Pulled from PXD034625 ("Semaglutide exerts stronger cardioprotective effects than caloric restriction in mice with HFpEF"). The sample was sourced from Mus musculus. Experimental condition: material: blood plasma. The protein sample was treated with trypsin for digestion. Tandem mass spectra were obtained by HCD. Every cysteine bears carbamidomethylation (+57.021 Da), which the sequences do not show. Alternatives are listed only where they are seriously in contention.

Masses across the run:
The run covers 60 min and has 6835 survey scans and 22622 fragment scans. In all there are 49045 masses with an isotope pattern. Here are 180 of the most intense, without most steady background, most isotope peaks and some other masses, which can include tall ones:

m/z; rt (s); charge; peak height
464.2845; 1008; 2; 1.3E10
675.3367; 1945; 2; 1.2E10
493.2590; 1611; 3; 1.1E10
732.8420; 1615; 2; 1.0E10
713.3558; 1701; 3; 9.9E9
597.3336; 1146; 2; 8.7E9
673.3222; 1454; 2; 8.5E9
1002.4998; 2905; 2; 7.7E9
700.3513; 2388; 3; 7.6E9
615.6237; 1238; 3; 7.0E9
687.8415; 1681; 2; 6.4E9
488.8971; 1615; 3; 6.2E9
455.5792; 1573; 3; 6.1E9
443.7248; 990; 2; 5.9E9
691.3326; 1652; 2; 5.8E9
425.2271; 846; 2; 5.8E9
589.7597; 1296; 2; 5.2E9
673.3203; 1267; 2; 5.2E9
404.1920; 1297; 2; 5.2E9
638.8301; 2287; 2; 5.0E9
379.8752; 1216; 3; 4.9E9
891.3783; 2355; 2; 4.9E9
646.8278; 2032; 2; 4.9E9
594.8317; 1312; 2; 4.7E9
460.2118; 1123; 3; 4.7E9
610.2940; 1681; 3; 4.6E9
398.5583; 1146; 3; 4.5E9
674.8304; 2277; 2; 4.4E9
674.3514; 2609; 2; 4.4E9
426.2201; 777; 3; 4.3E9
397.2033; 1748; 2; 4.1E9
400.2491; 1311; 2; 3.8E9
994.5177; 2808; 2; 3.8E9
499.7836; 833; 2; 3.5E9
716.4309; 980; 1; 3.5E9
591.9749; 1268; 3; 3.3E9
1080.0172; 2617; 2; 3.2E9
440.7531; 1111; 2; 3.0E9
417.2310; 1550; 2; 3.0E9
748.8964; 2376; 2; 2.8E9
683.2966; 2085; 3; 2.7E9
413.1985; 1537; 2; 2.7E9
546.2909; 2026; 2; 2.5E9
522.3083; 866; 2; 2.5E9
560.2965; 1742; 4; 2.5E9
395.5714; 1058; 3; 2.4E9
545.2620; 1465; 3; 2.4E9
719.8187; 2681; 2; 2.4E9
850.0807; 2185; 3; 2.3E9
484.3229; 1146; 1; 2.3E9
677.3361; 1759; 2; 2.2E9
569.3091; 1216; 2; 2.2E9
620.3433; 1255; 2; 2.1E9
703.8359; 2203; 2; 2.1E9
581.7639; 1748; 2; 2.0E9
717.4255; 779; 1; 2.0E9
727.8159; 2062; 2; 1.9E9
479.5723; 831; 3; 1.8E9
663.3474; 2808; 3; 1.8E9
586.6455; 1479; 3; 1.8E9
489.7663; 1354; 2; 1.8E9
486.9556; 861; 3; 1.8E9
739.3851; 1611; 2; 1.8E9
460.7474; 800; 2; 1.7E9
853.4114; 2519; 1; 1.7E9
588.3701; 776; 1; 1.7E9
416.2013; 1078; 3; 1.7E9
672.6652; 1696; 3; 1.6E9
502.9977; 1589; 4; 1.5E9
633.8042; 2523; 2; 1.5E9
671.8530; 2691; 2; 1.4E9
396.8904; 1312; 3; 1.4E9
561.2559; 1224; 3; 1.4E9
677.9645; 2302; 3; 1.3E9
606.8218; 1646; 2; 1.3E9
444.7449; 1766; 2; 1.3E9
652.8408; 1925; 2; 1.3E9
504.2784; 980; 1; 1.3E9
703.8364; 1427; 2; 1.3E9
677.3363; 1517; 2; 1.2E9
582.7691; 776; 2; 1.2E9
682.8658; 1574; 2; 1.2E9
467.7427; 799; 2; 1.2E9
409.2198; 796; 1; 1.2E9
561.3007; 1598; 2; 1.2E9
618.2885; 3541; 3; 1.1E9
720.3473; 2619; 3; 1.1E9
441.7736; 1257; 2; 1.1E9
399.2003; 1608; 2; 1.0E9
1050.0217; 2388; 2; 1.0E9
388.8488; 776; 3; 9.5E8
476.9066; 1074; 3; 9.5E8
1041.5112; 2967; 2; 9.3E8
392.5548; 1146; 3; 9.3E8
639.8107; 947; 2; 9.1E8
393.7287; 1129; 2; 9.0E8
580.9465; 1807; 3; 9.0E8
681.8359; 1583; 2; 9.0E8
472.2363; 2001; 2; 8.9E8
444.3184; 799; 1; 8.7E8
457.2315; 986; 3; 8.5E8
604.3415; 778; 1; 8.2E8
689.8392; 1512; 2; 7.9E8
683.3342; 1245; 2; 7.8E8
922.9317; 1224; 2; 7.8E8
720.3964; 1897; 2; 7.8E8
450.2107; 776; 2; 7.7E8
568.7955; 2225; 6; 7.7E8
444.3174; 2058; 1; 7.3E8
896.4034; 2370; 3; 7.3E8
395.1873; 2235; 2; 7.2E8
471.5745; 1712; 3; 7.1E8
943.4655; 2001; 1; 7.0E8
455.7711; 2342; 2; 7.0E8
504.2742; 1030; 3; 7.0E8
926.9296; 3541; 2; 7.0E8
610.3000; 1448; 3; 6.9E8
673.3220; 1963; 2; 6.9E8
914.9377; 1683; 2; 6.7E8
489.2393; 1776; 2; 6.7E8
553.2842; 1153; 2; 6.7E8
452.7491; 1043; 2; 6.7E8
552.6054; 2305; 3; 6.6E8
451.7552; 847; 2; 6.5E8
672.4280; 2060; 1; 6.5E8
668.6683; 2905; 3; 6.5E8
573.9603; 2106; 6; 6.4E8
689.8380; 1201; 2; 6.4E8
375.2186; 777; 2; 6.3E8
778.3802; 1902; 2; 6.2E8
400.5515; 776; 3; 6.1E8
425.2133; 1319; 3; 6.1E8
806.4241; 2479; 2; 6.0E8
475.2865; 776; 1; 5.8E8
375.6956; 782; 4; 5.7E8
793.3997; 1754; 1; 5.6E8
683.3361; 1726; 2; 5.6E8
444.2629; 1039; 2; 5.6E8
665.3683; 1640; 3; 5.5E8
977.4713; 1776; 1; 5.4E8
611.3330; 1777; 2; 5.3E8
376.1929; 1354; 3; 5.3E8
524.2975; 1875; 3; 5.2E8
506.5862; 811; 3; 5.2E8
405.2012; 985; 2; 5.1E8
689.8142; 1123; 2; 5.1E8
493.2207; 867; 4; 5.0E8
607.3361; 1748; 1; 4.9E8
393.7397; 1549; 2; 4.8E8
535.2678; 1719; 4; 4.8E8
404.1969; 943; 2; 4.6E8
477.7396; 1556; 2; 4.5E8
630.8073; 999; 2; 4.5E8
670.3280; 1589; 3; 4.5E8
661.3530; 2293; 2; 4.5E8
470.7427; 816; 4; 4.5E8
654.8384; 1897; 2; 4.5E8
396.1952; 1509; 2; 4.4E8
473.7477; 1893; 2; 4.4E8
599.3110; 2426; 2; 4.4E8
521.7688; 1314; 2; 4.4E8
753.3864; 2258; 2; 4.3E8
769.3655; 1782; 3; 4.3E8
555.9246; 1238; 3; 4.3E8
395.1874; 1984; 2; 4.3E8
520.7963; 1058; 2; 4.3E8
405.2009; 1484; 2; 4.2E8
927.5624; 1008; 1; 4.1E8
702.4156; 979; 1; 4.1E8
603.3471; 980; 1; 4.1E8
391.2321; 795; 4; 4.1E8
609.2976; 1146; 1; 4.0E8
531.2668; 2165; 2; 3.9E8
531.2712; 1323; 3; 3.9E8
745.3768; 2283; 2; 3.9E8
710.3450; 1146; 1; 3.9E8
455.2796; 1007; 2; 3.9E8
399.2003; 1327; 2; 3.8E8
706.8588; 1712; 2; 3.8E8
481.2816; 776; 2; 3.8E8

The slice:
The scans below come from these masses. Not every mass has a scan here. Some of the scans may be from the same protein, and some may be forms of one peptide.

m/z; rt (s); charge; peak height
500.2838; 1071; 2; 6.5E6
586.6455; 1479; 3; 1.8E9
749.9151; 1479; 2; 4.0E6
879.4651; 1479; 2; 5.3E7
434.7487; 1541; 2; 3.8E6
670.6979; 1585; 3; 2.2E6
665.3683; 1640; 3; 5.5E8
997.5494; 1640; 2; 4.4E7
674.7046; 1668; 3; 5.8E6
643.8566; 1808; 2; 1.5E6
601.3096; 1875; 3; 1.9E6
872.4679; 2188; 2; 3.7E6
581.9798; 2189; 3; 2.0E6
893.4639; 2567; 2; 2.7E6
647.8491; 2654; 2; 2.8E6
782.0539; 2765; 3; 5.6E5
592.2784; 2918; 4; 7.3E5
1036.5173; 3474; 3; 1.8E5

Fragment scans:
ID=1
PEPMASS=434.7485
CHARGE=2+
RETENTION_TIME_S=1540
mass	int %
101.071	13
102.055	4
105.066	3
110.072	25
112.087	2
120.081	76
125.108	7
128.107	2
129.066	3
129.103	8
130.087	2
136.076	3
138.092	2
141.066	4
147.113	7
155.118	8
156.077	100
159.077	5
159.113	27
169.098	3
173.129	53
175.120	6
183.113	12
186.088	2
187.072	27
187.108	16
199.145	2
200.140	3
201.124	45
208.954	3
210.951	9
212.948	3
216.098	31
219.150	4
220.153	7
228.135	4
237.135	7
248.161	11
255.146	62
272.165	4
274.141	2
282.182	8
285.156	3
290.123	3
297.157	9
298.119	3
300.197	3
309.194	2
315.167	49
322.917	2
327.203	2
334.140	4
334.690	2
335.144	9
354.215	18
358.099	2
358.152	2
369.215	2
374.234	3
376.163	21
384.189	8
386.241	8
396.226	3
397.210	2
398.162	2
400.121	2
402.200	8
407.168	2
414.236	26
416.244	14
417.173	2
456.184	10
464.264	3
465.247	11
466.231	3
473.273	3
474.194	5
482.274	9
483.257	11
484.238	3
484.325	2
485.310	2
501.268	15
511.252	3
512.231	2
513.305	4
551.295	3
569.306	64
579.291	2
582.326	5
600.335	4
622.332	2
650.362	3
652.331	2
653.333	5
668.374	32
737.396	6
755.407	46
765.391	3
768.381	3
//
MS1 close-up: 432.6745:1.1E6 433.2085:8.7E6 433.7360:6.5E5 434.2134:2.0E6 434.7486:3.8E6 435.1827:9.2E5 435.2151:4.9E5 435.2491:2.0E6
Peptide candidates:
1) LSVSQVVH	near certain
Marked peaks:
m/z 101.071: Q immonium
m/z 110.072: H immonium
m/z 156.077: y1
m/z 159.113: int(SV-CO)
m/z 169.098: int(SV-H2O)
m/z 173.129: a2
m/z 183.113: b2-H2O
m/z 187.108: int(SV)
m/z 199.145: int(VV)
m/z 200.140: int(QV-CO)
m/z 201.124: b2
m/z 216.098: int(SQ)
m/z 228.135: int(QV)
m/z 237.135: y2-H2O
m/z 255.146: y2
m/z 274.141: int(SVS)
m/z 282.182: b3-H2O
m/z 285.156: y5^2
m/z 297.157: int(VSQ-H2O)
m/z 315.167: int(VSQ)
m/z 327.203: int(QVV)
m/z 334.690: y6^2
m/z 354.215: y3
m/z 369.215: b4-H2O
m/z 402.200: int(SVSQ)
m/z 414.236: int(VSQV)
m/z 464.264: y4-H2O
m/z 465.247: y4-NH3
m/z 482.274: y4
m/z 551.295: y5-H2O
m/z 569.306: y5
m/z 650.362: y6-H2O
m/z 668.374: y6
m/z 737.396: y7-H2O
m/z 755.407: y7

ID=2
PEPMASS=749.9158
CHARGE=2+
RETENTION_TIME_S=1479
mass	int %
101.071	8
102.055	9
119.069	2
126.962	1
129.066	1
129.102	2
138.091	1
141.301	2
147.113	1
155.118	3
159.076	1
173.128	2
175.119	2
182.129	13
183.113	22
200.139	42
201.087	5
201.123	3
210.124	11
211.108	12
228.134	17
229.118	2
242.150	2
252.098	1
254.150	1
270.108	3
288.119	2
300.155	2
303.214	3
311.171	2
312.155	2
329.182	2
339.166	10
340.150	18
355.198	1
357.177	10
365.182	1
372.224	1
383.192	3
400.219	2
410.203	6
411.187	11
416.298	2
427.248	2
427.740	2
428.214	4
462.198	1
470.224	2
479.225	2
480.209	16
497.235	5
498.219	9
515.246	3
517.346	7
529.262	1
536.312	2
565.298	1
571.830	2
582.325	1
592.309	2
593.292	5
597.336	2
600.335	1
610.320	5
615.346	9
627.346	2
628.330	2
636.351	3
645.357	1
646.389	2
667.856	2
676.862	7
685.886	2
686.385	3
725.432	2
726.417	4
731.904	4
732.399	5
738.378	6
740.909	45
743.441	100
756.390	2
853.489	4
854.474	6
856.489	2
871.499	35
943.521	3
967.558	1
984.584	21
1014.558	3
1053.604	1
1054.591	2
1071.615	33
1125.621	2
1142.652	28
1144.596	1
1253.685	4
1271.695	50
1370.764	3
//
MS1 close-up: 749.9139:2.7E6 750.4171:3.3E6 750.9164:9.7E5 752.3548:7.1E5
Peptide candidates:
1) QVEASLQPETLRK	near certain
Marked peaks:
m/z 101.071: a1
m/z 102.055: E immonium
m/z 129.102: y1-H2O
m/z 147.113: y1
m/z 159.076: int(AS)
m/z 173.128: int(SL-CO)
m/z 183.113: int(SL-H2O)
m/z 200.139: a2
m/z 201.087: int(EA)
m/z 201.123: int(SL)
m/z 210.124: b2-H2O
m/z 211.108: b2-NH3
m/z 228.134: b2
m/z 229.118: int(VE)
m/z 242.150: int(LQ)
m/z 270.108: int(EAS-H2O)
m/z 288.119: int(EAS)
m/z 300.155: int(VEA)
m/z 303.214: y2
m/z 329.182: a3
m/z 339.166: b3-H2O
m/z 340.150: b3-NH3
m/z 357.177: b3
m/z 372.224: y6^2
m/z 400.219: a4
m/z 410.203: b4-H2O
m/z 411.187: b4-NH3
m/z 416.298: y3
m/z 427.248: y7-H2O^2
m/z 427.740: y7-NH3^2
m/z 428.214: b4
m/z 497.235: b5-H2O
m/z 498.219: b5-NH3
m/z 515.246: b5
m/z 517.346: y4
m/z 536.312: y9^2
m/z 571.830: y10^2
m/z 597.336: int(PETLR)
m/z 600.335: a6
m/z 610.320: b6-H2O
m/z 627.346: y11-H2O^2
m/z 628.330: b6
m/z 636.351: y11^2
m/z 646.389: y5
m/z 667.856: b12-H2O^2
m/z 676.862: b12^2
m/z 685.886: y12^2
m/z 686.385: y12^2 M+1
m/z 725.432: y6-H2O
m/z 726.417: y6-NH3
m/z 738.378: b7-H2O
m/z 740.909: parent-H2O^2
m/z 743.441: y6
m/z 756.390: b7
m/z 853.489: y7-H2O
m/z 854.474: y7-NH3
m/z 871.499: y7
m/z 967.558: y8-NH3
m/z 984.584: y8
m/z 1053.604: y9-H2O
m/z 1054.591: y9-NH3
m/z 1071.615: y9
m/z 1125.621: y10-NH3
m/z 1142.652: y10
m/z 1253.685: y11-H2O
m/z 1271.695: y11
m/z 1370.764: y12

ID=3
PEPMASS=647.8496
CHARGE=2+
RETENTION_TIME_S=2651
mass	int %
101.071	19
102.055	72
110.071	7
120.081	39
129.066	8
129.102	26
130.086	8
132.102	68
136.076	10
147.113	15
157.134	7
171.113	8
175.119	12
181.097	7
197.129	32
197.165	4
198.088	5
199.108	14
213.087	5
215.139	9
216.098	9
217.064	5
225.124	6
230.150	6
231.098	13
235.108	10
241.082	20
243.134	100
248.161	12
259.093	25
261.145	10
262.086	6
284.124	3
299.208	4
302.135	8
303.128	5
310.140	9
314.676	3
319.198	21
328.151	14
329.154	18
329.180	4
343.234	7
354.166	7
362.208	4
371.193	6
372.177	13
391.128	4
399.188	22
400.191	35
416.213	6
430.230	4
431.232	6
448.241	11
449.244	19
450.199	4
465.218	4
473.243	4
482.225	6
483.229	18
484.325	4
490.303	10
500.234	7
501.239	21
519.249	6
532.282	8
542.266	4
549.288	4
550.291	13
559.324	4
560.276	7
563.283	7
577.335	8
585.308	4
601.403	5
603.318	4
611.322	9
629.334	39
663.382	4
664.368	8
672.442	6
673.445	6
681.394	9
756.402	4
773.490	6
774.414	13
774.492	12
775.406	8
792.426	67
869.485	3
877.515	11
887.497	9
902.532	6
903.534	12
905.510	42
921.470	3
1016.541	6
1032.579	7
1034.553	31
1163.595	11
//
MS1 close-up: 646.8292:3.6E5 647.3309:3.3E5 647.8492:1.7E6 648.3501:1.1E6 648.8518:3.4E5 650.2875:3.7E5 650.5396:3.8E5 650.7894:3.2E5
Peptide candidates:
1) KTLFSSQIEEL	near certain
Marked peaks:
m/z 101.071: Q immonium
m/z 102.055: E immonium
m/z 120.081: F immonium
m/z 132.102: y1
m/z 230.150: b2
m/z 243.134: y2-H2O
m/z 261.145: y2
m/z 303.128: int(SSQ)
m/z 329.180: int(SQI)
m/z 343.234: b3
m/z 362.208: int(TLF)
m/z 371.193: int(QIE)
m/z 372.177: y3-H2O
m/z 416.213: int(SSQI)
m/z 450.199: int(FSSQ)
m/z 490.303: b4
m/z 500.234: int(QIEE)
m/z 559.324: b5-H2O
m/z 577.335: b5
m/z 664.368: b6
m/z 774.414: b7-H2O
m/z 775.406: b7-NH3
m/z 792.426: b7
m/z 877.515: a8
m/z 887.497: b8-H2O
m/z 905.510: b8
m/z 1016.541: b9-H2O
m/z 1034.553: b9
m/z 1163.595: b10

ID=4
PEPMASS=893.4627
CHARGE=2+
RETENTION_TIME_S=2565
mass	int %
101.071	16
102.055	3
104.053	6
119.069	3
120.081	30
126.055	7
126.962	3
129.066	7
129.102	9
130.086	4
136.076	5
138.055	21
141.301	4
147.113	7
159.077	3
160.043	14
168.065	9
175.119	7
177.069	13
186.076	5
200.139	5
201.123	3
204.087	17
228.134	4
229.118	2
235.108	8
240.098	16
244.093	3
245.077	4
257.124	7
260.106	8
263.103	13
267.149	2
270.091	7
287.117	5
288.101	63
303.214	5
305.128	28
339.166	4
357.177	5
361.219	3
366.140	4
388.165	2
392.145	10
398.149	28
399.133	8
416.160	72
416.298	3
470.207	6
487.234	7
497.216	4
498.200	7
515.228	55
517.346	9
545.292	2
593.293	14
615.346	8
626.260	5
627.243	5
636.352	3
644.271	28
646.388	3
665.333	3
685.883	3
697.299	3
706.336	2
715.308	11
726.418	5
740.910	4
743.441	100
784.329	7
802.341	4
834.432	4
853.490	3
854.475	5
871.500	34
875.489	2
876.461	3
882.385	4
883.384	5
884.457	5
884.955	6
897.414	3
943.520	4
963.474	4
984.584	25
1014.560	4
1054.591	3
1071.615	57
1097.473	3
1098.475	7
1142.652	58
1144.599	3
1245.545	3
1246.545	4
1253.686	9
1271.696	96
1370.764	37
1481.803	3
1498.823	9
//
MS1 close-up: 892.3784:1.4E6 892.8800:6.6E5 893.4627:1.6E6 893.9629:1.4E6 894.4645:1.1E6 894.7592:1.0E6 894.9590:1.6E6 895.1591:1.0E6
Compared with scan 2, this peptide measures about 287.09 Da heavier. The peaks in common include scan 2's y7, y8, y9, y10, y11, y11^2, y12 and y12^2. Moved by the same mass: that scan's b2 to 515.228 (b4 here), b3 to 644.271 (b5 here), b4 to 715.308 (b6 here), b5 to 802.341 (b7 here).
Peptide candidates:
1) (fo)-MQQVEASLQPETLRK	toss-up
Marked peaks:
m/z 101.071: Q immonium
m/z 102.055: E immonium
m/z 104.053: M immonium
m/z 129.102: y1-H2O
m/z 130.086: y1-NH3
m/z 147.113: y1
m/z 159.077: int(AS)
m/z 160.043: b1
m/z 200.139: int(QV-CO)
m/z 201.123: int(SL)
m/z 228.134: int(QV)
m/z 229.118: int(VE)
m/z 257.124: int(QQ)
m/z 260.106: a2
m/z 270.091: b2-H2O
m/z 288.101: b2
m/z 303.214: y2
m/z 339.166: int(QVE-H2O)
m/z 357.177: int(QVE)
m/z 388.165: a3
m/z 398.149: b3-H2O
m/z 399.133: b3-NH3
m/z 416.160: b3
m/z 416.298: y3
m/z 487.234: a4
m/z 497.216: b4-H2O
m/z 498.200: b4-NH3
m/z 515.228: b4
m/z 517.346: y4
m/z 626.260: b5-H2O
m/z 627.243: b5-NH3
m/z 636.352: y11^2
m/z 644.271: b5
m/z 646.388: y5
m/z 685.883: y12^2
m/z 697.299: b6-H2O
m/z 715.308: b6
m/z 726.418: y6-NH3
m/z 740.910: y13-H2O^2
m/z 743.441: y6
m/z 784.329: b7-H2O
m/z 802.341: b7
m/z 853.490: y7-H2O
m/z 854.475: y7-NH3
m/z 871.500: y7
m/z 884.457: parent-H2O^2
m/z 884.955: parent-NH3^2
m/z 897.414: b8-H2O
m/z 984.584: y8
m/z 1054.591: y9-NH3
m/z 1071.615: y9
m/z 1142.652: y10
m/z 1253.686: y11-H2O
m/z 1271.696: y11
m/z 1370.764: y12
m/z 1481.803: y13-NH3
m/z 1498.823: y13

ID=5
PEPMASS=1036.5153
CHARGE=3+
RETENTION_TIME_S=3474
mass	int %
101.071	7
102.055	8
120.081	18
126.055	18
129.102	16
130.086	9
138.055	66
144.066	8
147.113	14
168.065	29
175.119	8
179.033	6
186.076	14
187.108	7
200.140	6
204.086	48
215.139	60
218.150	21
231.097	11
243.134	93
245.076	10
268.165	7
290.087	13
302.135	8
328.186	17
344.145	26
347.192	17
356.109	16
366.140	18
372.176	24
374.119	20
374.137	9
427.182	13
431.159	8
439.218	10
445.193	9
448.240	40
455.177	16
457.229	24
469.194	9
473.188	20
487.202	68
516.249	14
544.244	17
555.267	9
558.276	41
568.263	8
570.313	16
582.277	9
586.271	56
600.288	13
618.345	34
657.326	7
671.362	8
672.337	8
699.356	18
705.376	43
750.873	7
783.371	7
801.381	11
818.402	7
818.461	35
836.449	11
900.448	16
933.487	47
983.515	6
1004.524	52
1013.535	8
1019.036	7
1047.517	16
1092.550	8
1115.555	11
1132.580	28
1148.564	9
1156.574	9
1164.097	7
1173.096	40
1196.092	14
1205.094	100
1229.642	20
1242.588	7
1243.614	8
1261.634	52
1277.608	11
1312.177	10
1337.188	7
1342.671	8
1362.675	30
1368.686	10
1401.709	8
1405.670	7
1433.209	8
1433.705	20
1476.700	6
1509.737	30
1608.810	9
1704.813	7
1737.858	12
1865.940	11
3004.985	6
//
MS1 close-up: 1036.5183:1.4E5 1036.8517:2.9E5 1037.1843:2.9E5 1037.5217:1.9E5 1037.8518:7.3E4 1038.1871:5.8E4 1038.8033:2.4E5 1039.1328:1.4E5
Peptide candidates:
1) LEEDVLPEM(ox)GIKEVFTEQADLSGITEAK	near certain
Marked peaks:
m/z 101.071: Q immonium
m/z 102.055: E immonium
m/z 120.081: F immonium
m/z 129.102: y1-H2O
m/z 130.086: y1-NH3
m/z 147.113: y1
m/z 200.140: y2-H2O
m/z 215.139: a2
m/z 218.150: y2
m/z 231.097: int(TE)
m/z 243.134: b2
m/z 245.076: int(ED)
m/z 302.135: int(TEA)
m/z 328.186: int(DVL)
m/z 344.145: int(EDV)
m/z 347.192: y3
m/z 356.109: int(EED-H2O)
m/z 372.176: b3
m/z 374.119: int(EED)
m/z 374.137: int(PEM(ox))
m/z 431.159: int(PEM(ox)G)
m/z 448.240: y4
m/z 457.229: int(EDVL)
m/z 469.194: b4-H2O
m/z 473.188: int(EEDV)
m/z 487.202: b4
m/z 544.244: int(PEM(ox)GI)
m/z 558.276: y11-NH3^2
m/z 568.263: b5-H2O
m/z 586.271: b5
m/z 618.345: y6
m/z 671.362: a6
m/z 672.337: int(PEM(ox)GIK)
m/z 699.356: b6
m/z 705.376: y7
m/z 818.461: y8
m/z 933.487: y9
m/z 1004.524: y10
m/z 1115.555: y11-NH3
m/z 1132.580: y11
m/z 1156.574: y21^2
m/z 1173.096: y22-CH4SO^2
m/z 1196.092: y22-H2O^2
m/z 1205.094: y22^2
m/z 1242.588: b11
m/z 1243.614: y12-H2O
m/z 1261.634: y12
m/z 1362.675: y13
m/z 1368.686: y25^2
m/z 1433.209: y26^2
m/z 1433.705: y26^2 M+1
m/z 1509.737: y14
m/z 1608.810: y15
m/z 1737.858: y16
m/z 1865.940: y17

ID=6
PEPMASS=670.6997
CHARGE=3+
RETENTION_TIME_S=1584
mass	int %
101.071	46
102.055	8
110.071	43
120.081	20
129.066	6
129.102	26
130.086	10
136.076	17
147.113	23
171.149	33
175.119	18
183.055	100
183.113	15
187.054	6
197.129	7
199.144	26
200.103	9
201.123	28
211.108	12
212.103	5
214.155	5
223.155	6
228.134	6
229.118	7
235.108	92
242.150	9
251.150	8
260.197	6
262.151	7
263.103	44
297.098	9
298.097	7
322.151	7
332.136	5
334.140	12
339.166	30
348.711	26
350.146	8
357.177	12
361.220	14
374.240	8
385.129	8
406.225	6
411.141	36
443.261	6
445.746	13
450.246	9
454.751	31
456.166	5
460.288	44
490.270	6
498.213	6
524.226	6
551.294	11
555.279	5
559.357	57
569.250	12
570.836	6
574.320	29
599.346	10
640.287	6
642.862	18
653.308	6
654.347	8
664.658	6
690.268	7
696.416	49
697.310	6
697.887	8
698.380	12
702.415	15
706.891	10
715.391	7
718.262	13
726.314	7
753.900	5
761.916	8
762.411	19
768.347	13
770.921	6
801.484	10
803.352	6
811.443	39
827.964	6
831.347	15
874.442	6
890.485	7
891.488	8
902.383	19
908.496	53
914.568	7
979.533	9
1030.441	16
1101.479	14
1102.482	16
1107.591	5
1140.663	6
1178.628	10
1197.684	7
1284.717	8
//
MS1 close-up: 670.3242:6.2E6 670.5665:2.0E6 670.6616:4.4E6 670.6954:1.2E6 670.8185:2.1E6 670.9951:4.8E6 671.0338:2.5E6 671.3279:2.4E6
Peptide candidates:
1) EVQLQQSGPELVKP(ox)GASVK	likely
Marked peaks:
m/z 101.071: Q immonium
m/z 102.055: a1
m/z 129.102: y1-H2O
m/z 130.086: y1-NH3
m/z 147.113: y1
m/z 201.123: a2
m/z 211.108: b2-H2O
m/z 229.118: b2
m/z 339.166: b3-H2O
m/z 357.177: b3
m/z 443.261: y5-H2O
m/z 570.836: y11^2
m/z 574.320: y6
m/z 599.346: y12^2
m/z 642.862: y13^2
m/z 697.887: y14-H2O^2
m/z 698.380: y14-NH3^2
m/z 702.415: y7
m/z 706.891: y14^2
m/z 761.916: y15-H2O^2
m/z 762.411: y15-NH3^2
m/z 770.921: y15^2
m/z 801.484: y8
m/z 874.442: b17-NH3^2
m/z 891.488: y17^2
m/z 914.568: y9
m/z 1140.663: y11
m/z 1197.684: y12
m/z 1284.717: y13

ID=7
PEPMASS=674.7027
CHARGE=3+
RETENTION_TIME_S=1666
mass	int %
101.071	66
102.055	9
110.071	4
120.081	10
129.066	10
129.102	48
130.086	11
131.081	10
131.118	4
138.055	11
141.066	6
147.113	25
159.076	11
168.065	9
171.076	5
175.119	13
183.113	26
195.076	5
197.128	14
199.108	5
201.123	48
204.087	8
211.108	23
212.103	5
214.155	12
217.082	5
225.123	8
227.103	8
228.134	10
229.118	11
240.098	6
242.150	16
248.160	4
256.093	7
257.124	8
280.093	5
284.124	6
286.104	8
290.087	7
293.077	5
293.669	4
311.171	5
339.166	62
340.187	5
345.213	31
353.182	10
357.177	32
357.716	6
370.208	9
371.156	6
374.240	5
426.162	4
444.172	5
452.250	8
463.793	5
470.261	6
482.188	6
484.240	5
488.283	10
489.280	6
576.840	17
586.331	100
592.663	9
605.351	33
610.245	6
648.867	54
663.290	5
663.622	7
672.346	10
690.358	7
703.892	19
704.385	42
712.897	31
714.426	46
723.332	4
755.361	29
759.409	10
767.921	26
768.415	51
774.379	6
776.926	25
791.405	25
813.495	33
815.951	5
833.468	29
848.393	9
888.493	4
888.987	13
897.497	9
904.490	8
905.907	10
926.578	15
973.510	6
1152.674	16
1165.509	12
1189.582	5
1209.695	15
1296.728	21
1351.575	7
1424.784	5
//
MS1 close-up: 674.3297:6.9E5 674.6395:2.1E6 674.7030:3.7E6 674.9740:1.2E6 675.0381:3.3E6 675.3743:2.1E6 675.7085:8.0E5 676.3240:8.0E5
Peptide candidates:
1) EVQLQQSGPELVKPGAS(fo)VK	very likely
Marked peaks:
m/z 101.071: Q immonium
m/z 102.055: a1
m/z 129.066: int(GA)
m/z 129.102: y1-H2O
m/z 130.086: y1-NH3
m/z 147.113: y1
m/z 199.108: int(PE-CO)
m/z 201.123: a2
m/z 211.108: b2-H2O
m/z 214.155: int(QL-CO)
m/z 227.103: int(PE)
m/z 228.134: int(VQ)
m/z 229.118: b2
m/z 242.150: int(QL)
m/z 257.124: int(QQ)
m/z 284.124: int(GPE)
m/z 293.669: y6^2
m/z 339.166: b3-H2O
m/z 357.177: b3
m/z 357.716: y7^2
m/z 452.250: b4-H2O
m/z 463.793: y9^2
m/z 470.261: b4
m/z 489.280: y5
m/z 576.840: y11^2
m/z 586.331: y6
m/z 605.351: y12^2
m/z 648.867: y13^2
m/z 703.892: y14-H2O^2
m/z 704.385: y14-NH3^2
m/z 712.897: y14^2
m/z 714.426: y7
m/z 767.921: y15-H2O^2
m/z 768.415: y15-NH3^2
m/z 776.926: y15^2
m/z 813.495: y8
m/z 833.468: y16^2
m/z 888.493: y17-H2O^2
m/z 888.987: y17-NH3^2
m/z 897.497: y17^2
m/z 926.578: y9
m/z 1152.674: y11
m/z 1209.695: y12
m/z 1296.728: y13
m/z 1424.784: y14

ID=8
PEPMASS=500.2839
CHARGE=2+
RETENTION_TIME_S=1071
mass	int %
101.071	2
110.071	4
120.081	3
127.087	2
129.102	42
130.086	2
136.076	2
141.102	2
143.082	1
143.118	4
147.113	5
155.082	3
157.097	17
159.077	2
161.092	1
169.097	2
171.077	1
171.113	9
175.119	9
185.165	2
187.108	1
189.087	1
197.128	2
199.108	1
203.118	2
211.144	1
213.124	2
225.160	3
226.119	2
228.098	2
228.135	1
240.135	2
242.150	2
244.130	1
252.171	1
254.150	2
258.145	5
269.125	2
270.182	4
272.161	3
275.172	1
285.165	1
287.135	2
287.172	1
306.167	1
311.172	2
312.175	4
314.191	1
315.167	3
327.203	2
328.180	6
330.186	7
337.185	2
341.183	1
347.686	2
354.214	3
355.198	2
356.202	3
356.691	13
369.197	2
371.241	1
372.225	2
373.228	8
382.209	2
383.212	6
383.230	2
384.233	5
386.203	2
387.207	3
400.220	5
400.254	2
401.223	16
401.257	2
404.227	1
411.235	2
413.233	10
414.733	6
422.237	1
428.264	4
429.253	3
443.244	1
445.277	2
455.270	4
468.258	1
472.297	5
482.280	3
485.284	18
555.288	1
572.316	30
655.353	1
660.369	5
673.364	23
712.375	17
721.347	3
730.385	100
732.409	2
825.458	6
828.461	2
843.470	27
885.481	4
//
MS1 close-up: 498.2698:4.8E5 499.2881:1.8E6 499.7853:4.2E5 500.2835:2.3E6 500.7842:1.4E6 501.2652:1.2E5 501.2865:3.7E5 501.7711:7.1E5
Peptide candidates:
1) GVIGTSGGPVR	near certain
Marked peaks:
m/z 127.087: int(GP-CO)
m/z 129.102: a2
m/z 155.082: int(GP)
m/z 157.097: b2
m/z 159.077: int(GT)
m/z 161.092: int(TS-CO)
m/z 171.077: int(TS-H2O)
m/z 175.119: y1
m/z 189.087: int(TS)
m/z 197.128: int(PV)
m/z 252.171: b3-H2O
m/z 254.150: int(GPV)
m/z 270.182: b3
m/z 272.161: int(IGT)
m/z 311.172: int(GGPV)
m/z 327.203: b4
m/z 328.180: y7-H2O^2
m/z 337.185: y7^2
m/z 354.214: y3-NH3
m/z 356.691: y8-H2O^2
m/z 371.241: y3
m/z 411.235: y4-NH3
m/z 413.233: y9-H2O^2
m/z 422.237: y9^2
m/z 428.264: y4
m/z 468.258: y5-NH3
m/z 485.284: y5
m/z 555.288: y6-NH3
m/z 572.316: y6
m/z 655.353: y7-H2O
m/z 673.364: y7
m/z 712.375: y8-H2O
m/z 730.385: y8
m/z 843.470: y9
Further peaks fit a co-eluting peptide: IGPASQGLQK [z=2] - y1 147.113, b2 171.113, y2 275.172, y4 445.277, y6 660.369, y8 828.461, y9 885.481

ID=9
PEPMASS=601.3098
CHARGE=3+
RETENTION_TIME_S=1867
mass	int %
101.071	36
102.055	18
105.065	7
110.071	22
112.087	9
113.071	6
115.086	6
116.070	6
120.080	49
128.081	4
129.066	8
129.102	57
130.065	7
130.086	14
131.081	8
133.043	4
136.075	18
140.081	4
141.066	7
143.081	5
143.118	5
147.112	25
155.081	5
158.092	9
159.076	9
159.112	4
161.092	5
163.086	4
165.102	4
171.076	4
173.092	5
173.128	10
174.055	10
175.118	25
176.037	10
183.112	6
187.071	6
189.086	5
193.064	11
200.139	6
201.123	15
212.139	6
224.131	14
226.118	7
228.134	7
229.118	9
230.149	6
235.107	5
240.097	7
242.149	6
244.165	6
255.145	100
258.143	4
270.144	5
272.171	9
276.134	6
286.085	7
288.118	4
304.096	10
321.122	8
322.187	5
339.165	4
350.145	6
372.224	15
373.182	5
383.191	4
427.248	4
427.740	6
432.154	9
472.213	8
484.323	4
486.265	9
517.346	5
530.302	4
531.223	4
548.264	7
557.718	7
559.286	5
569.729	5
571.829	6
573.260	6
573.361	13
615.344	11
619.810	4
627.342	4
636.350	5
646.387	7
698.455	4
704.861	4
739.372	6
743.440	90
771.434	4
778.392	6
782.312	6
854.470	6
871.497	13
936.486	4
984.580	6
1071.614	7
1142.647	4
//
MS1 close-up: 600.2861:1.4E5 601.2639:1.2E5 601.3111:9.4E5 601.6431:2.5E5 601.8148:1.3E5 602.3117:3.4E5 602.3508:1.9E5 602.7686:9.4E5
Relative to scan 2, this peptide measures about 303.09 Da heavier. Recurring here: that scan's y6, y6^2, y7, y8, y9, y10, y10^2 and y11^2. Moved by the same mass: that scan's b2 to 531.223 (b4 here).
Peptide candidates:
1) (fo)-M(ox)QQVEASLQPETLRK	very likely
Marked peaks:
m/z 101.071: Q immonium
m/z 102.055: E immonium
m/z 112.087: R-NH3 immonium
m/z 129.102: y1-H2O
m/z 130.086: y1-NH3
m/z 147.112: y1
m/z 176.037: b1
m/z 200.139: y3-NH3^2
m/z 240.097: b2-CH4SO
m/z 286.085: b2-H2O
m/z 288.118: int(EAS)
m/z 304.096: b2
m/z 372.224: y6^2
m/z 427.248: y7-H2O^2
m/z 427.740: y7-NH3^2
m/z 432.154: b3
m/z 517.346: y4
m/z 531.223: b4
m/z 571.829: y10^2
m/z 627.342: y11-H2O^2
m/z 636.350: y11^2
m/z 646.387: y5
m/z 743.440: y6
m/z 854.470: y7-NH3
m/z 871.497: y7
m/z 984.580: y8
m/z 1071.614: y9
m/z 1142.647: y10

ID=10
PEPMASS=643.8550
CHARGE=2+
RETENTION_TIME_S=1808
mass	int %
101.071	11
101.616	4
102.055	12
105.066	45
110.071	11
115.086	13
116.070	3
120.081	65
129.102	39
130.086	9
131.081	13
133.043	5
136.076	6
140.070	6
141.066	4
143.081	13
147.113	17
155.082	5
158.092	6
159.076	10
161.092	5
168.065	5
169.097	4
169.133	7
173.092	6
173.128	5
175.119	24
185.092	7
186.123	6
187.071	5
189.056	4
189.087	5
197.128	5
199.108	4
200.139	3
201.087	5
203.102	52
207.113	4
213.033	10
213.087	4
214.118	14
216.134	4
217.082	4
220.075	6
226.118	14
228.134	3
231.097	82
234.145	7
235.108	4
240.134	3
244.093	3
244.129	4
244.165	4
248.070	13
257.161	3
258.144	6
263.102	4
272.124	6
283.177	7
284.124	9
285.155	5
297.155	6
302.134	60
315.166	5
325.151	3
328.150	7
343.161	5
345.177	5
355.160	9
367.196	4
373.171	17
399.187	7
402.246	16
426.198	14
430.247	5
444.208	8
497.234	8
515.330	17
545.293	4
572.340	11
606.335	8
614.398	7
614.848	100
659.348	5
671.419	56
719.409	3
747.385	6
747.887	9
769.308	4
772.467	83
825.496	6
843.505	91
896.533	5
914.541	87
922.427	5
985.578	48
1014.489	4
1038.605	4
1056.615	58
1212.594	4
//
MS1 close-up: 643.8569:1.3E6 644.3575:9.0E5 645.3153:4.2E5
Peptide candidates:
1) TEAAAATGVIGGIR	near certain
Marked peaks:
m/z 102.055: E immonium
m/z 115.086: int(AA-CO)
m/z 131.081: int(TG-CO)
m/z 141.066: int(TG-H2O)
m/z 143.081: int(AA)
m/z 155.082: int(AT-H2O)
m/z 158.092: y1-NH3
m/z 159.076: int(TG)
m/z 173.092: int(AT)
m/z 175.119: y1
m/z 201.087: int(EA)
m/z 203.102: a2
m/z 213.087: b2-H2O
m/z 214.118: int(AAA)
m/z 226.118: int(AAT-H2O)
m/z 228.134: int(IGG)
m/z 231.097: b2
m/z 240.134: int(TGV-H2O)
m/z 244.129: int(AAT)
m/z 258.144: int(TGV)
m/z 272.124: int(EAA)
m/z 284.124: b3-H2O
m/z 285.155: int(AAAA)
m/z 302.134: b3
m/z 315.166: int(AAAT)
m/z 343.161: int(EAAA)
m/z 345.177: a4
m/z 355.160: b4-H2O
m/z 373.171: b4
m/z 402.246: y4
m/z 426.198: b5-H2O
m/z 444.208: b5
m/z 497.234: b6-H2O
m/z 515.330: y5
m/z 614.398: y6
m/z 671.419: y7
m/z 772.467: y8
m/z 825.496: y9-H2O
m/z 843.505: y9
m/z 896.533: y10-H2O
m/z 914.541: y10
m/z 985.578: y11
m/z 1038.605: y12-H2O
m/z 1056.615: y12

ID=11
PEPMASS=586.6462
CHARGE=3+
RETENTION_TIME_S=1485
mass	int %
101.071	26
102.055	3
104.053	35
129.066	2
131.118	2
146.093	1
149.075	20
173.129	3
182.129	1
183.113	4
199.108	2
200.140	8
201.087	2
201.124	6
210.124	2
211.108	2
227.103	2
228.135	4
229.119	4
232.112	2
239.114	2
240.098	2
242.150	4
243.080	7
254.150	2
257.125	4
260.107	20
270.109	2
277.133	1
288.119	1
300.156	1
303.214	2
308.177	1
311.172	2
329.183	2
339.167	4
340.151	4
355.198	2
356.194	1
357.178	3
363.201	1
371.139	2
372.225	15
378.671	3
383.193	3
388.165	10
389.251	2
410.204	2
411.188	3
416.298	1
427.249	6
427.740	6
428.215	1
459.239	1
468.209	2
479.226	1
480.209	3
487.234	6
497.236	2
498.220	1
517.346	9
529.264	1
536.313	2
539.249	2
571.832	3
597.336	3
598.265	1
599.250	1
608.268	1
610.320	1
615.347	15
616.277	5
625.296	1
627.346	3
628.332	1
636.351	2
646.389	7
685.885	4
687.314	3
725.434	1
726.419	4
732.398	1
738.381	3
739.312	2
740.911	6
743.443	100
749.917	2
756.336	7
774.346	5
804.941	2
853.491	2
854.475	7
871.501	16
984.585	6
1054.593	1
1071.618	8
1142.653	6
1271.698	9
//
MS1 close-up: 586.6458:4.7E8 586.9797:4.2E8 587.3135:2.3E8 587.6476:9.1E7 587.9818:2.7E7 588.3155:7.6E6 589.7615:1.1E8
Against scan 2, this peptide measures about 259.10 Da heavier. The two peak together, so the shorter may have broken off the longer in the ion source. Recurring here: that scan's y8, y9, y9^2, y10, y10^2, y11, y11^2 and y12^2. Shifted by that mass: that scan's b2 to 487.234 (b4 here), b3 to 616.277 (b5 here), b4 to 687.314 (b6 here), b5 to 774.346 (b7 here).
Peptide candidates:
1) MQQVEASLQPETLRK	near certain
Marked peaks:
m/z 101.071: Q immonium
m/z 102.055: E immonium
m/z 104.053: M immonium
m/z 173.129: int(SL-CO)
m/z 183.113: int(SL-H2O)
m/z 199.108: int(PE-CO)
m/z 200.140: y3-NH3^2
m/z 201.087: int(EA)
m/z 201.124: int(SL)
m/z 211.108: int(VE-H2O)
m/z 227.103: int(PE)
m/z 228.135: int(QV)
m/z 229.119: int(VE)
m/z 232.112: a2
m/z 242.150: int(LQ)
m/z 243.080: b2-NH3
m/z 257.125: int(QQ)
m/z 260.107: b2
m/z 270.109: int(EAS-H2O)
m/z 288.119: int(EAS)
m/z 300.156: int(VEA)
m/z 303.214: y2
m/z 311.172: int(SLQ-H2O)
m/z 329.183: int(SLQ)
m/z 339.167: int(QVE-H2O)
m/z 356.194: int(QQV)
m/z 357.178: int(QVE)
m/z 371.139: b3-NH3
m/z 372.225: y6^2
m/z 388.165: b3
m/z 416.298: y3
m/z 427.249: y7-H2O^2
m/z 427.740: y7-NH3^2
m/z 428.215: int(QVEA)
m/z 459.239: a4
m/z 487.234: b4
m/z 517.346: y4
m/z 536.313: y9^2
m/z 571.832: y10^2
m/z 597.336: int(PETLR)
m/z 598.265: b5-H2O
m/z 599.250: b5-NH3
m/z 616.277: b5
m/z 627.346: y11-H2O^2
m/z 636.351: y11^2
m/z 646.389: y5
m/z 685.885: y12^2
m/z 687.314: b6
m/z 725.434: y6-H2O
m/z 726.419: y6-NH3
m/z 740.911: y13-H2O^2
m/z 743.443: y6
m/z 749.917: y13^2
m/z 756.336: b7-H2O
m/z 774.346: b7
m/z 804.941: y14-H2O^2
m/z 853.491: y7-H2O
m/z 854.475: y7-NH3
m/z 871.501: y7
m/z 984.585: y8
m/z 1054.593: y9-NH3
m/z 1071.618: y9
m/z 1142.653: y10
m/z 1271.698: y11

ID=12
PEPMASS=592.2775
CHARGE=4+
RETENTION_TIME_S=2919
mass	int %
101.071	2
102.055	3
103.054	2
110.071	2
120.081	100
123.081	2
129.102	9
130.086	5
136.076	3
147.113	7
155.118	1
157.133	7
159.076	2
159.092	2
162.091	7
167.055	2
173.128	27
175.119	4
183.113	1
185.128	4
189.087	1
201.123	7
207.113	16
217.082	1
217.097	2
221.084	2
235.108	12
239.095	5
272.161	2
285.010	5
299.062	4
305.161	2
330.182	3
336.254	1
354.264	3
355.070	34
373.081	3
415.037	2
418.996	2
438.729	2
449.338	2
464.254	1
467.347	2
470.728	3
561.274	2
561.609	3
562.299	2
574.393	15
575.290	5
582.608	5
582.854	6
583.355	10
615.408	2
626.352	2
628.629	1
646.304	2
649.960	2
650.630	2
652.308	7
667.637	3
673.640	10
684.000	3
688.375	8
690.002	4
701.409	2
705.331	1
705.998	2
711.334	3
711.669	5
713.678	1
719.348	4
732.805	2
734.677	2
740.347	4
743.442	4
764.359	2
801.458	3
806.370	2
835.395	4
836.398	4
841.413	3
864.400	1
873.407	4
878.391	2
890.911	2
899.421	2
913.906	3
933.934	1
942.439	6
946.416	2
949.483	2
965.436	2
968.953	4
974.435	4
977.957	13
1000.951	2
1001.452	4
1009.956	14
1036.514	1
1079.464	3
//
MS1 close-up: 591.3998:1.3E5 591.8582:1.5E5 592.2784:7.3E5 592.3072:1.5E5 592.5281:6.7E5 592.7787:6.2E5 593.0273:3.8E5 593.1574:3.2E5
Peptide candidates:
1) FSIASDYRLEEDVLPEM(ox)GIK, carrying a calcium ion in place of two protons (+37.947 Da) at an undetermined site	toss-up
Marked peaks:
m/z 102.055: E immonium
m/z 120.081: F immonium
m/z 129.102: y1-H2O
m/z 130.086: y1-NH3
m/z 136.076: Y immonium
m/z 147.113: y1
m/z 157.133: int(IA-CO)
m/z 159.076: int(AS)
m/z 173.128: int(SI-CO)
m/z 183.113: int(SI-H2O)
m/z 185.128: int(IA)
m/z 201.123: int(SI)
m/z 207.113: a2
m/z 217.097: b2-H2O
m/z 235.108: b2
m/z 272.161: int(SIA)
m/z 330.182: b3-H2O
m/z 464.254: y4
m/z 470.728: b8^2
m/z 562.299: int(YRLE)
m/z 582.608: y14^3
m/z 649.960: y16^3
m/z 673.640: y17^3
m/z 711.334: y18^3
m/z 711.669: y18^3 M+1
m/z 740.347: y19^3
m/z 841.413: y14-CH4SO^2
m/z 864.400: y14-H2O^2
m/z 873.407: y14^2
m/z 942.439: y16-CH4SO^2
m/z 965.436: y16-H2O^2
m/z 974.435: y16^2
m/z 977.957: y17-CH4SO^2
m/z 1000.951: y17-H2O^2
m/z 1001.452: y17-NH3^2
m/z 1009.956: y17^2
m/z 1036.514: b9-NH3

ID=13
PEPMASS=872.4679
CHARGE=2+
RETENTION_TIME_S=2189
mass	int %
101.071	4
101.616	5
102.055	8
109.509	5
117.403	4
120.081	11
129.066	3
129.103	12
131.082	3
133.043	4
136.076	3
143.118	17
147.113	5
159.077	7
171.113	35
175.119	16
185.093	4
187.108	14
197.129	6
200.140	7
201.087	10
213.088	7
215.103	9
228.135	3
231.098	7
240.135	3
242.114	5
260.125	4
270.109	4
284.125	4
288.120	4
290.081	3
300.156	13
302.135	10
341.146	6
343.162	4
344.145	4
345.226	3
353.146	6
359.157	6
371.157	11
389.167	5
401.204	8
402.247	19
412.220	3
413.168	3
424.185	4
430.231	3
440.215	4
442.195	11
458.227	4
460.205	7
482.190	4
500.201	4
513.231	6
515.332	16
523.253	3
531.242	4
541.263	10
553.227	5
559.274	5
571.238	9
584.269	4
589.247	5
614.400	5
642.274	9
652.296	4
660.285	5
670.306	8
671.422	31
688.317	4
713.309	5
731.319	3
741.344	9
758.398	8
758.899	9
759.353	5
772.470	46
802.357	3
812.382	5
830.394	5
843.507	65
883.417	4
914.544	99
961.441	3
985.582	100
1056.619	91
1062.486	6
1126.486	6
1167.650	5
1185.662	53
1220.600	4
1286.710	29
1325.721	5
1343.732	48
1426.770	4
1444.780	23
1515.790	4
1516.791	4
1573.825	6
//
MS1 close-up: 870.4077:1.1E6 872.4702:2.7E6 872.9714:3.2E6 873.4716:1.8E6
Compared with scan 10, this peptide measures about 457.23 Da heavier. Shared peaks include that scan's y5, y6, y7, y8, y9, y10, y11 and y12. Moved by the same mass: scan 10's b2 to 688.317 (b7 here), b3 to 759.353 (b8 here), b4 to 830.394 (b9 here).
Peptide candidates:
1) VAETGTEAAAATGVIGGIR	near certain
Marked peaks:
m/z 102.055: E immonium
m/z 131.082: int(TG-CO)
m/z 143.118: a2
m/z 159.077: int(TG)
m/z 171.113: b2
m/z 175.119: y1
m/z 201.087: int(AE)
m/z 213.088: int(ET-H2O)
m/z 228.135: int(IGG)
m/z 231.098: int(ET)
m/z 242.114: int(TGT-H2O)
m/z 260.125: int(TGT)
m/z 270.109: int(ETG-H2O)
m/z 284.125: int(AET-H2O)
m/z 288.120: int(ETG)
m/z 300.156: b3
m/z 302.135: int(AET)
m/z 343.162: int(EAAA)
m/z 345.226: y3
m/z 359.157: int(AETG)
m/z 389.167: int(ETGT)
m/z 401.204: b4
m/z 402.247: y4
m/z 430.231: a5
m/z 440.215: b5-H2O
m/z 458.227: b5
m/z 515.332: y5
m/z 541.263: b6-H2O
m/z 559.274: b6
m/z 614.400: y6
m/z 670.306: b7-H2O
m/z 671.422: y7
m/z 688.317: b7
m/z 741.344: b8-H2O
m/z 759.353: b8
m/z 772.470: y8
m/z 812.382: b9-H2O
m/z 830.394: b9
m/z 843.507: y9
m/z 883.417: b10-H2O
m/z 914.544: y10
m/z 985.582: y11
m/z 1056.619: y12
m/z 1167.650: y13-H2O
m/z 1185.662: y13
m/z 1286.710: y14
m/z 1325.721: y15-H2O
m/z 1343.732: y15
m/z 1426.770: y16-H2O
m/z 1444.780: y16
m/z 1573.825: y17

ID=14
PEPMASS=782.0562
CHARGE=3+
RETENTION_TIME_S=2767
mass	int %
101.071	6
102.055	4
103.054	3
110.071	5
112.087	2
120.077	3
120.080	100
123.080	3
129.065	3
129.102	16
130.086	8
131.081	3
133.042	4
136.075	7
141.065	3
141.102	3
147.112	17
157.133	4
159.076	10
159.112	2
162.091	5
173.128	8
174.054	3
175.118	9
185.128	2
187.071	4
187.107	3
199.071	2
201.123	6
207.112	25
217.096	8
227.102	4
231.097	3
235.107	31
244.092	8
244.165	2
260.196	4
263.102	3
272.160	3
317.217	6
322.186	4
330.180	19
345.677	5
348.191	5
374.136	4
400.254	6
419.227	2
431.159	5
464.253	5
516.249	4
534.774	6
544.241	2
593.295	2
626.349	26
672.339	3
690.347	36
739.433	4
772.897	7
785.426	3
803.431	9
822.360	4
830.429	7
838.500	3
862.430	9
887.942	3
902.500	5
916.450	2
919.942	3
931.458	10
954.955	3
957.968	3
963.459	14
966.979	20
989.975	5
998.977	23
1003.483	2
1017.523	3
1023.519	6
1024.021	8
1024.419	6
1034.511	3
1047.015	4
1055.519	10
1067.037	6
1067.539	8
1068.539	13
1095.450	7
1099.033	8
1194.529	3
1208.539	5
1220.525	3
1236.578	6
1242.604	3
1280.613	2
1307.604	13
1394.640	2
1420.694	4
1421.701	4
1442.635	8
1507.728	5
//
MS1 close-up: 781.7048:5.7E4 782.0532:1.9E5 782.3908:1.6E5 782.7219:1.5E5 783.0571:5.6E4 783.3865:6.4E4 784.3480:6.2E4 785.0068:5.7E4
Peptide candidates: no reliable match

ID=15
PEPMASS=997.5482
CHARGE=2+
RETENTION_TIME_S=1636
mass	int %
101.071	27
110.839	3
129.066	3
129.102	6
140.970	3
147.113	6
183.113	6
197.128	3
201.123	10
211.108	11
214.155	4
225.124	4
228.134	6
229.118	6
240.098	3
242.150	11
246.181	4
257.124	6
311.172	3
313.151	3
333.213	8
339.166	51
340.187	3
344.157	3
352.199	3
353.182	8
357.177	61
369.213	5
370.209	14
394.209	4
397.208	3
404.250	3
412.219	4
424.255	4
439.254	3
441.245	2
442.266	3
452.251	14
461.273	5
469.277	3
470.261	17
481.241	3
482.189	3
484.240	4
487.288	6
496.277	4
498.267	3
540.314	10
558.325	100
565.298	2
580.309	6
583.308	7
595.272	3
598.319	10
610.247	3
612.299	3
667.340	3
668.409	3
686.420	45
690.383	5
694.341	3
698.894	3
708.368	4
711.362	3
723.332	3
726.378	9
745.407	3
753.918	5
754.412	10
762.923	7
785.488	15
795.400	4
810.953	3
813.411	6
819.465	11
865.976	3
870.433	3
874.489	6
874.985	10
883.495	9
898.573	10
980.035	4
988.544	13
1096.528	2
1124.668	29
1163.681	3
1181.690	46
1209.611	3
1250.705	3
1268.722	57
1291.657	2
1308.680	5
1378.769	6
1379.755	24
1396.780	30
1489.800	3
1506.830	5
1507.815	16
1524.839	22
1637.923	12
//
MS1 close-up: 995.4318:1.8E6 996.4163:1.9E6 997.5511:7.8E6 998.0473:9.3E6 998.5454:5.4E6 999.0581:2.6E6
Compared with scan 7, the neutral mass is about 28.00 Da lighter. Recurring here: that scan's b2, b3, b4 and y1. Shifted by that mass: scan 7's y5 to 461.273, y6 to 558.325, y7 to 686.420, y8 to 785.488, y9 to 898.573.
Peptide candidates:
1) EVQLQQSGPELVKPGASVK	near certain
Marked peaks:
m/z 101.071: Q immonium
m/z 129.066: int(GA)
m/z 129.102: y1-H2O
m/z 147.113: y1
m/z 201.123: a2
m/z 211.108: b2-H2O
m/z 214.155: int(QL-CO)
m/z 228.134: int(VQ)
m/z 229.118: b2
m/z 242.150: int(QL)
m/z 246.181: y2
m/z 257.124: int(QQ)
m/z 313.151: int(PGAS)
m/z 333.213: y3
m/z 339.166: b3-H2O
m/z 340.187: int(PEL)
m/z 344.157: int(QQS)
m/z 357.177: b3
m/z 370.209: int(QLQ)
m/z 397.208: int(GPEL)
m/z 404.250: y4
m/z 412.219: int(PGASV)
m/z 439.254: int(PELV)
m/z 442.266: a4
m/z 452.251: b4-H2O
m/z 461.273: y5
m/z 469.277: int(VQLQ)
m/z 470.261: b4
m/z 498.267: int(QLQQ)
m/z 540.314: y6-H2O
m/z 558.325: y6
m/z 580.309: b5-H2O
m/z 598.319: b5
m/z 668.409: y7-H2O
m/z 686.420: y7
m/z 690.383: y14-NH3^2
m/z 698.894: y14^2
m/z 708.368: b6-H2O
m/z 726.378: b6
m/z 753.918: y15-H2O^2
m/z 754.412: y15-NH3^2
m/z 762.923: y15^2
m/z 785.488: y8
m/z 795.400: b7-H2O
m/z 810.953: y16-NH3^2
m/z 813.411: b7
m/z 819.465: y16^2
m/z 870.433: b8
m/z 874.489: y17-H2O^2
m/z 874.985: y17-NH3^2
m/z 883.495: y17^2
m/z 898.573: y9
m/z 988.544: parent-H2O^2
m/z 1096.528: b10
m/z 1124.668: y11
m/z 1163.681: y12-H2O
m/z 1181.690: y12
m/z 1209.611: b11
m/z 1250.705: y13-H2O
m/z 1268.722: y13
m/z 1291.657: b12-NH3
m/z 1308.680: b12
m/z 1378.769: y14-H2O
m/z 1379.755: y14-NH3
m/z 1396.780: y14
m/z 1506.830: y15-H2O
m/z 1507.815: y15-NH3
m/z 1524.839: y15
m/z 1637.923: y16

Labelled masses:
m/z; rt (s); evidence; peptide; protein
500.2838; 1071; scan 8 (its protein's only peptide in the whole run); GVIGTSGGPVR; Coch (rests on one peptide)
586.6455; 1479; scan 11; MQQVEASLQPETLRK; Serpina3k (or a close relative)
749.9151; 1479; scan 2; QVEASLQPETLRK; Serpina3k (or a close relative)
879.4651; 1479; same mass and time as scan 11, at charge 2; MQQVEASLQPETLRK; Serpina3k (or a close relative)
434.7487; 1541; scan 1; LSVSQVVH; Serpina3k (or a close relative)
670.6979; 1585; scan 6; EVQLQQSGPELVKP(ox)GASVK (uncertain); Igh (or a close relative), if the peptide is right
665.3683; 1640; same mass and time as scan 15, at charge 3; EVQLQQSGPELVKPGASVK; Igh (or a close relative)
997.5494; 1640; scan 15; EVQLQQSGPELVKPGASVK; Igh (or a close relative)
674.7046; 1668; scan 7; EVQLQQSGPELVKPGAS(fo)VK; Igh (or a close relative)
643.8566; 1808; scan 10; TEAAAATGVIGGIR; Serpina3k
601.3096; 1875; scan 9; (fo)-M(ox)QQVEASLQPETLRK; Serpina3k (or a close relative)
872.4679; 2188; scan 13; VAETGTEAAAATGVIGGIR; Serpina3k
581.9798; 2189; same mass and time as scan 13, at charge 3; VAETGTEAAAATGVIGGIR; Serpina3k
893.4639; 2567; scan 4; (fo)-MQQVEASLQPETLRK (uncertain); Serpina3k (or a close relative), if the peptide is right
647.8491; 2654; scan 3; KTLFSSQIEEL; Serpina3k
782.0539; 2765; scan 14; unassigned; -
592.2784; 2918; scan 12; FSIASDYRLEEDVLPEM(ox)GIK, carrying a calcium ion in place of two protons (+37.947 Da) at an undetermined site (only a guess); Serpina3k, if the peptide is right
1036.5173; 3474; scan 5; LEEDVLPEM(ox)GIKEVFTEQADLSGITEAK; Serpina3k

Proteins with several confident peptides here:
- Scans 1, 2, 3, 5, 9, 10, 11 and 13: 7 peptides of Serine (or cysteine) peptidase inhibitor, clade A, member 3K (Serpina3k, A0A0R4J0I1). These scans cover residues 283-297, 300-310, 323-350, 352-359 and 365-383 of its 418 residues. 3 of the peptides could also come from a close relative. Scans 4 and 12 may belong here too.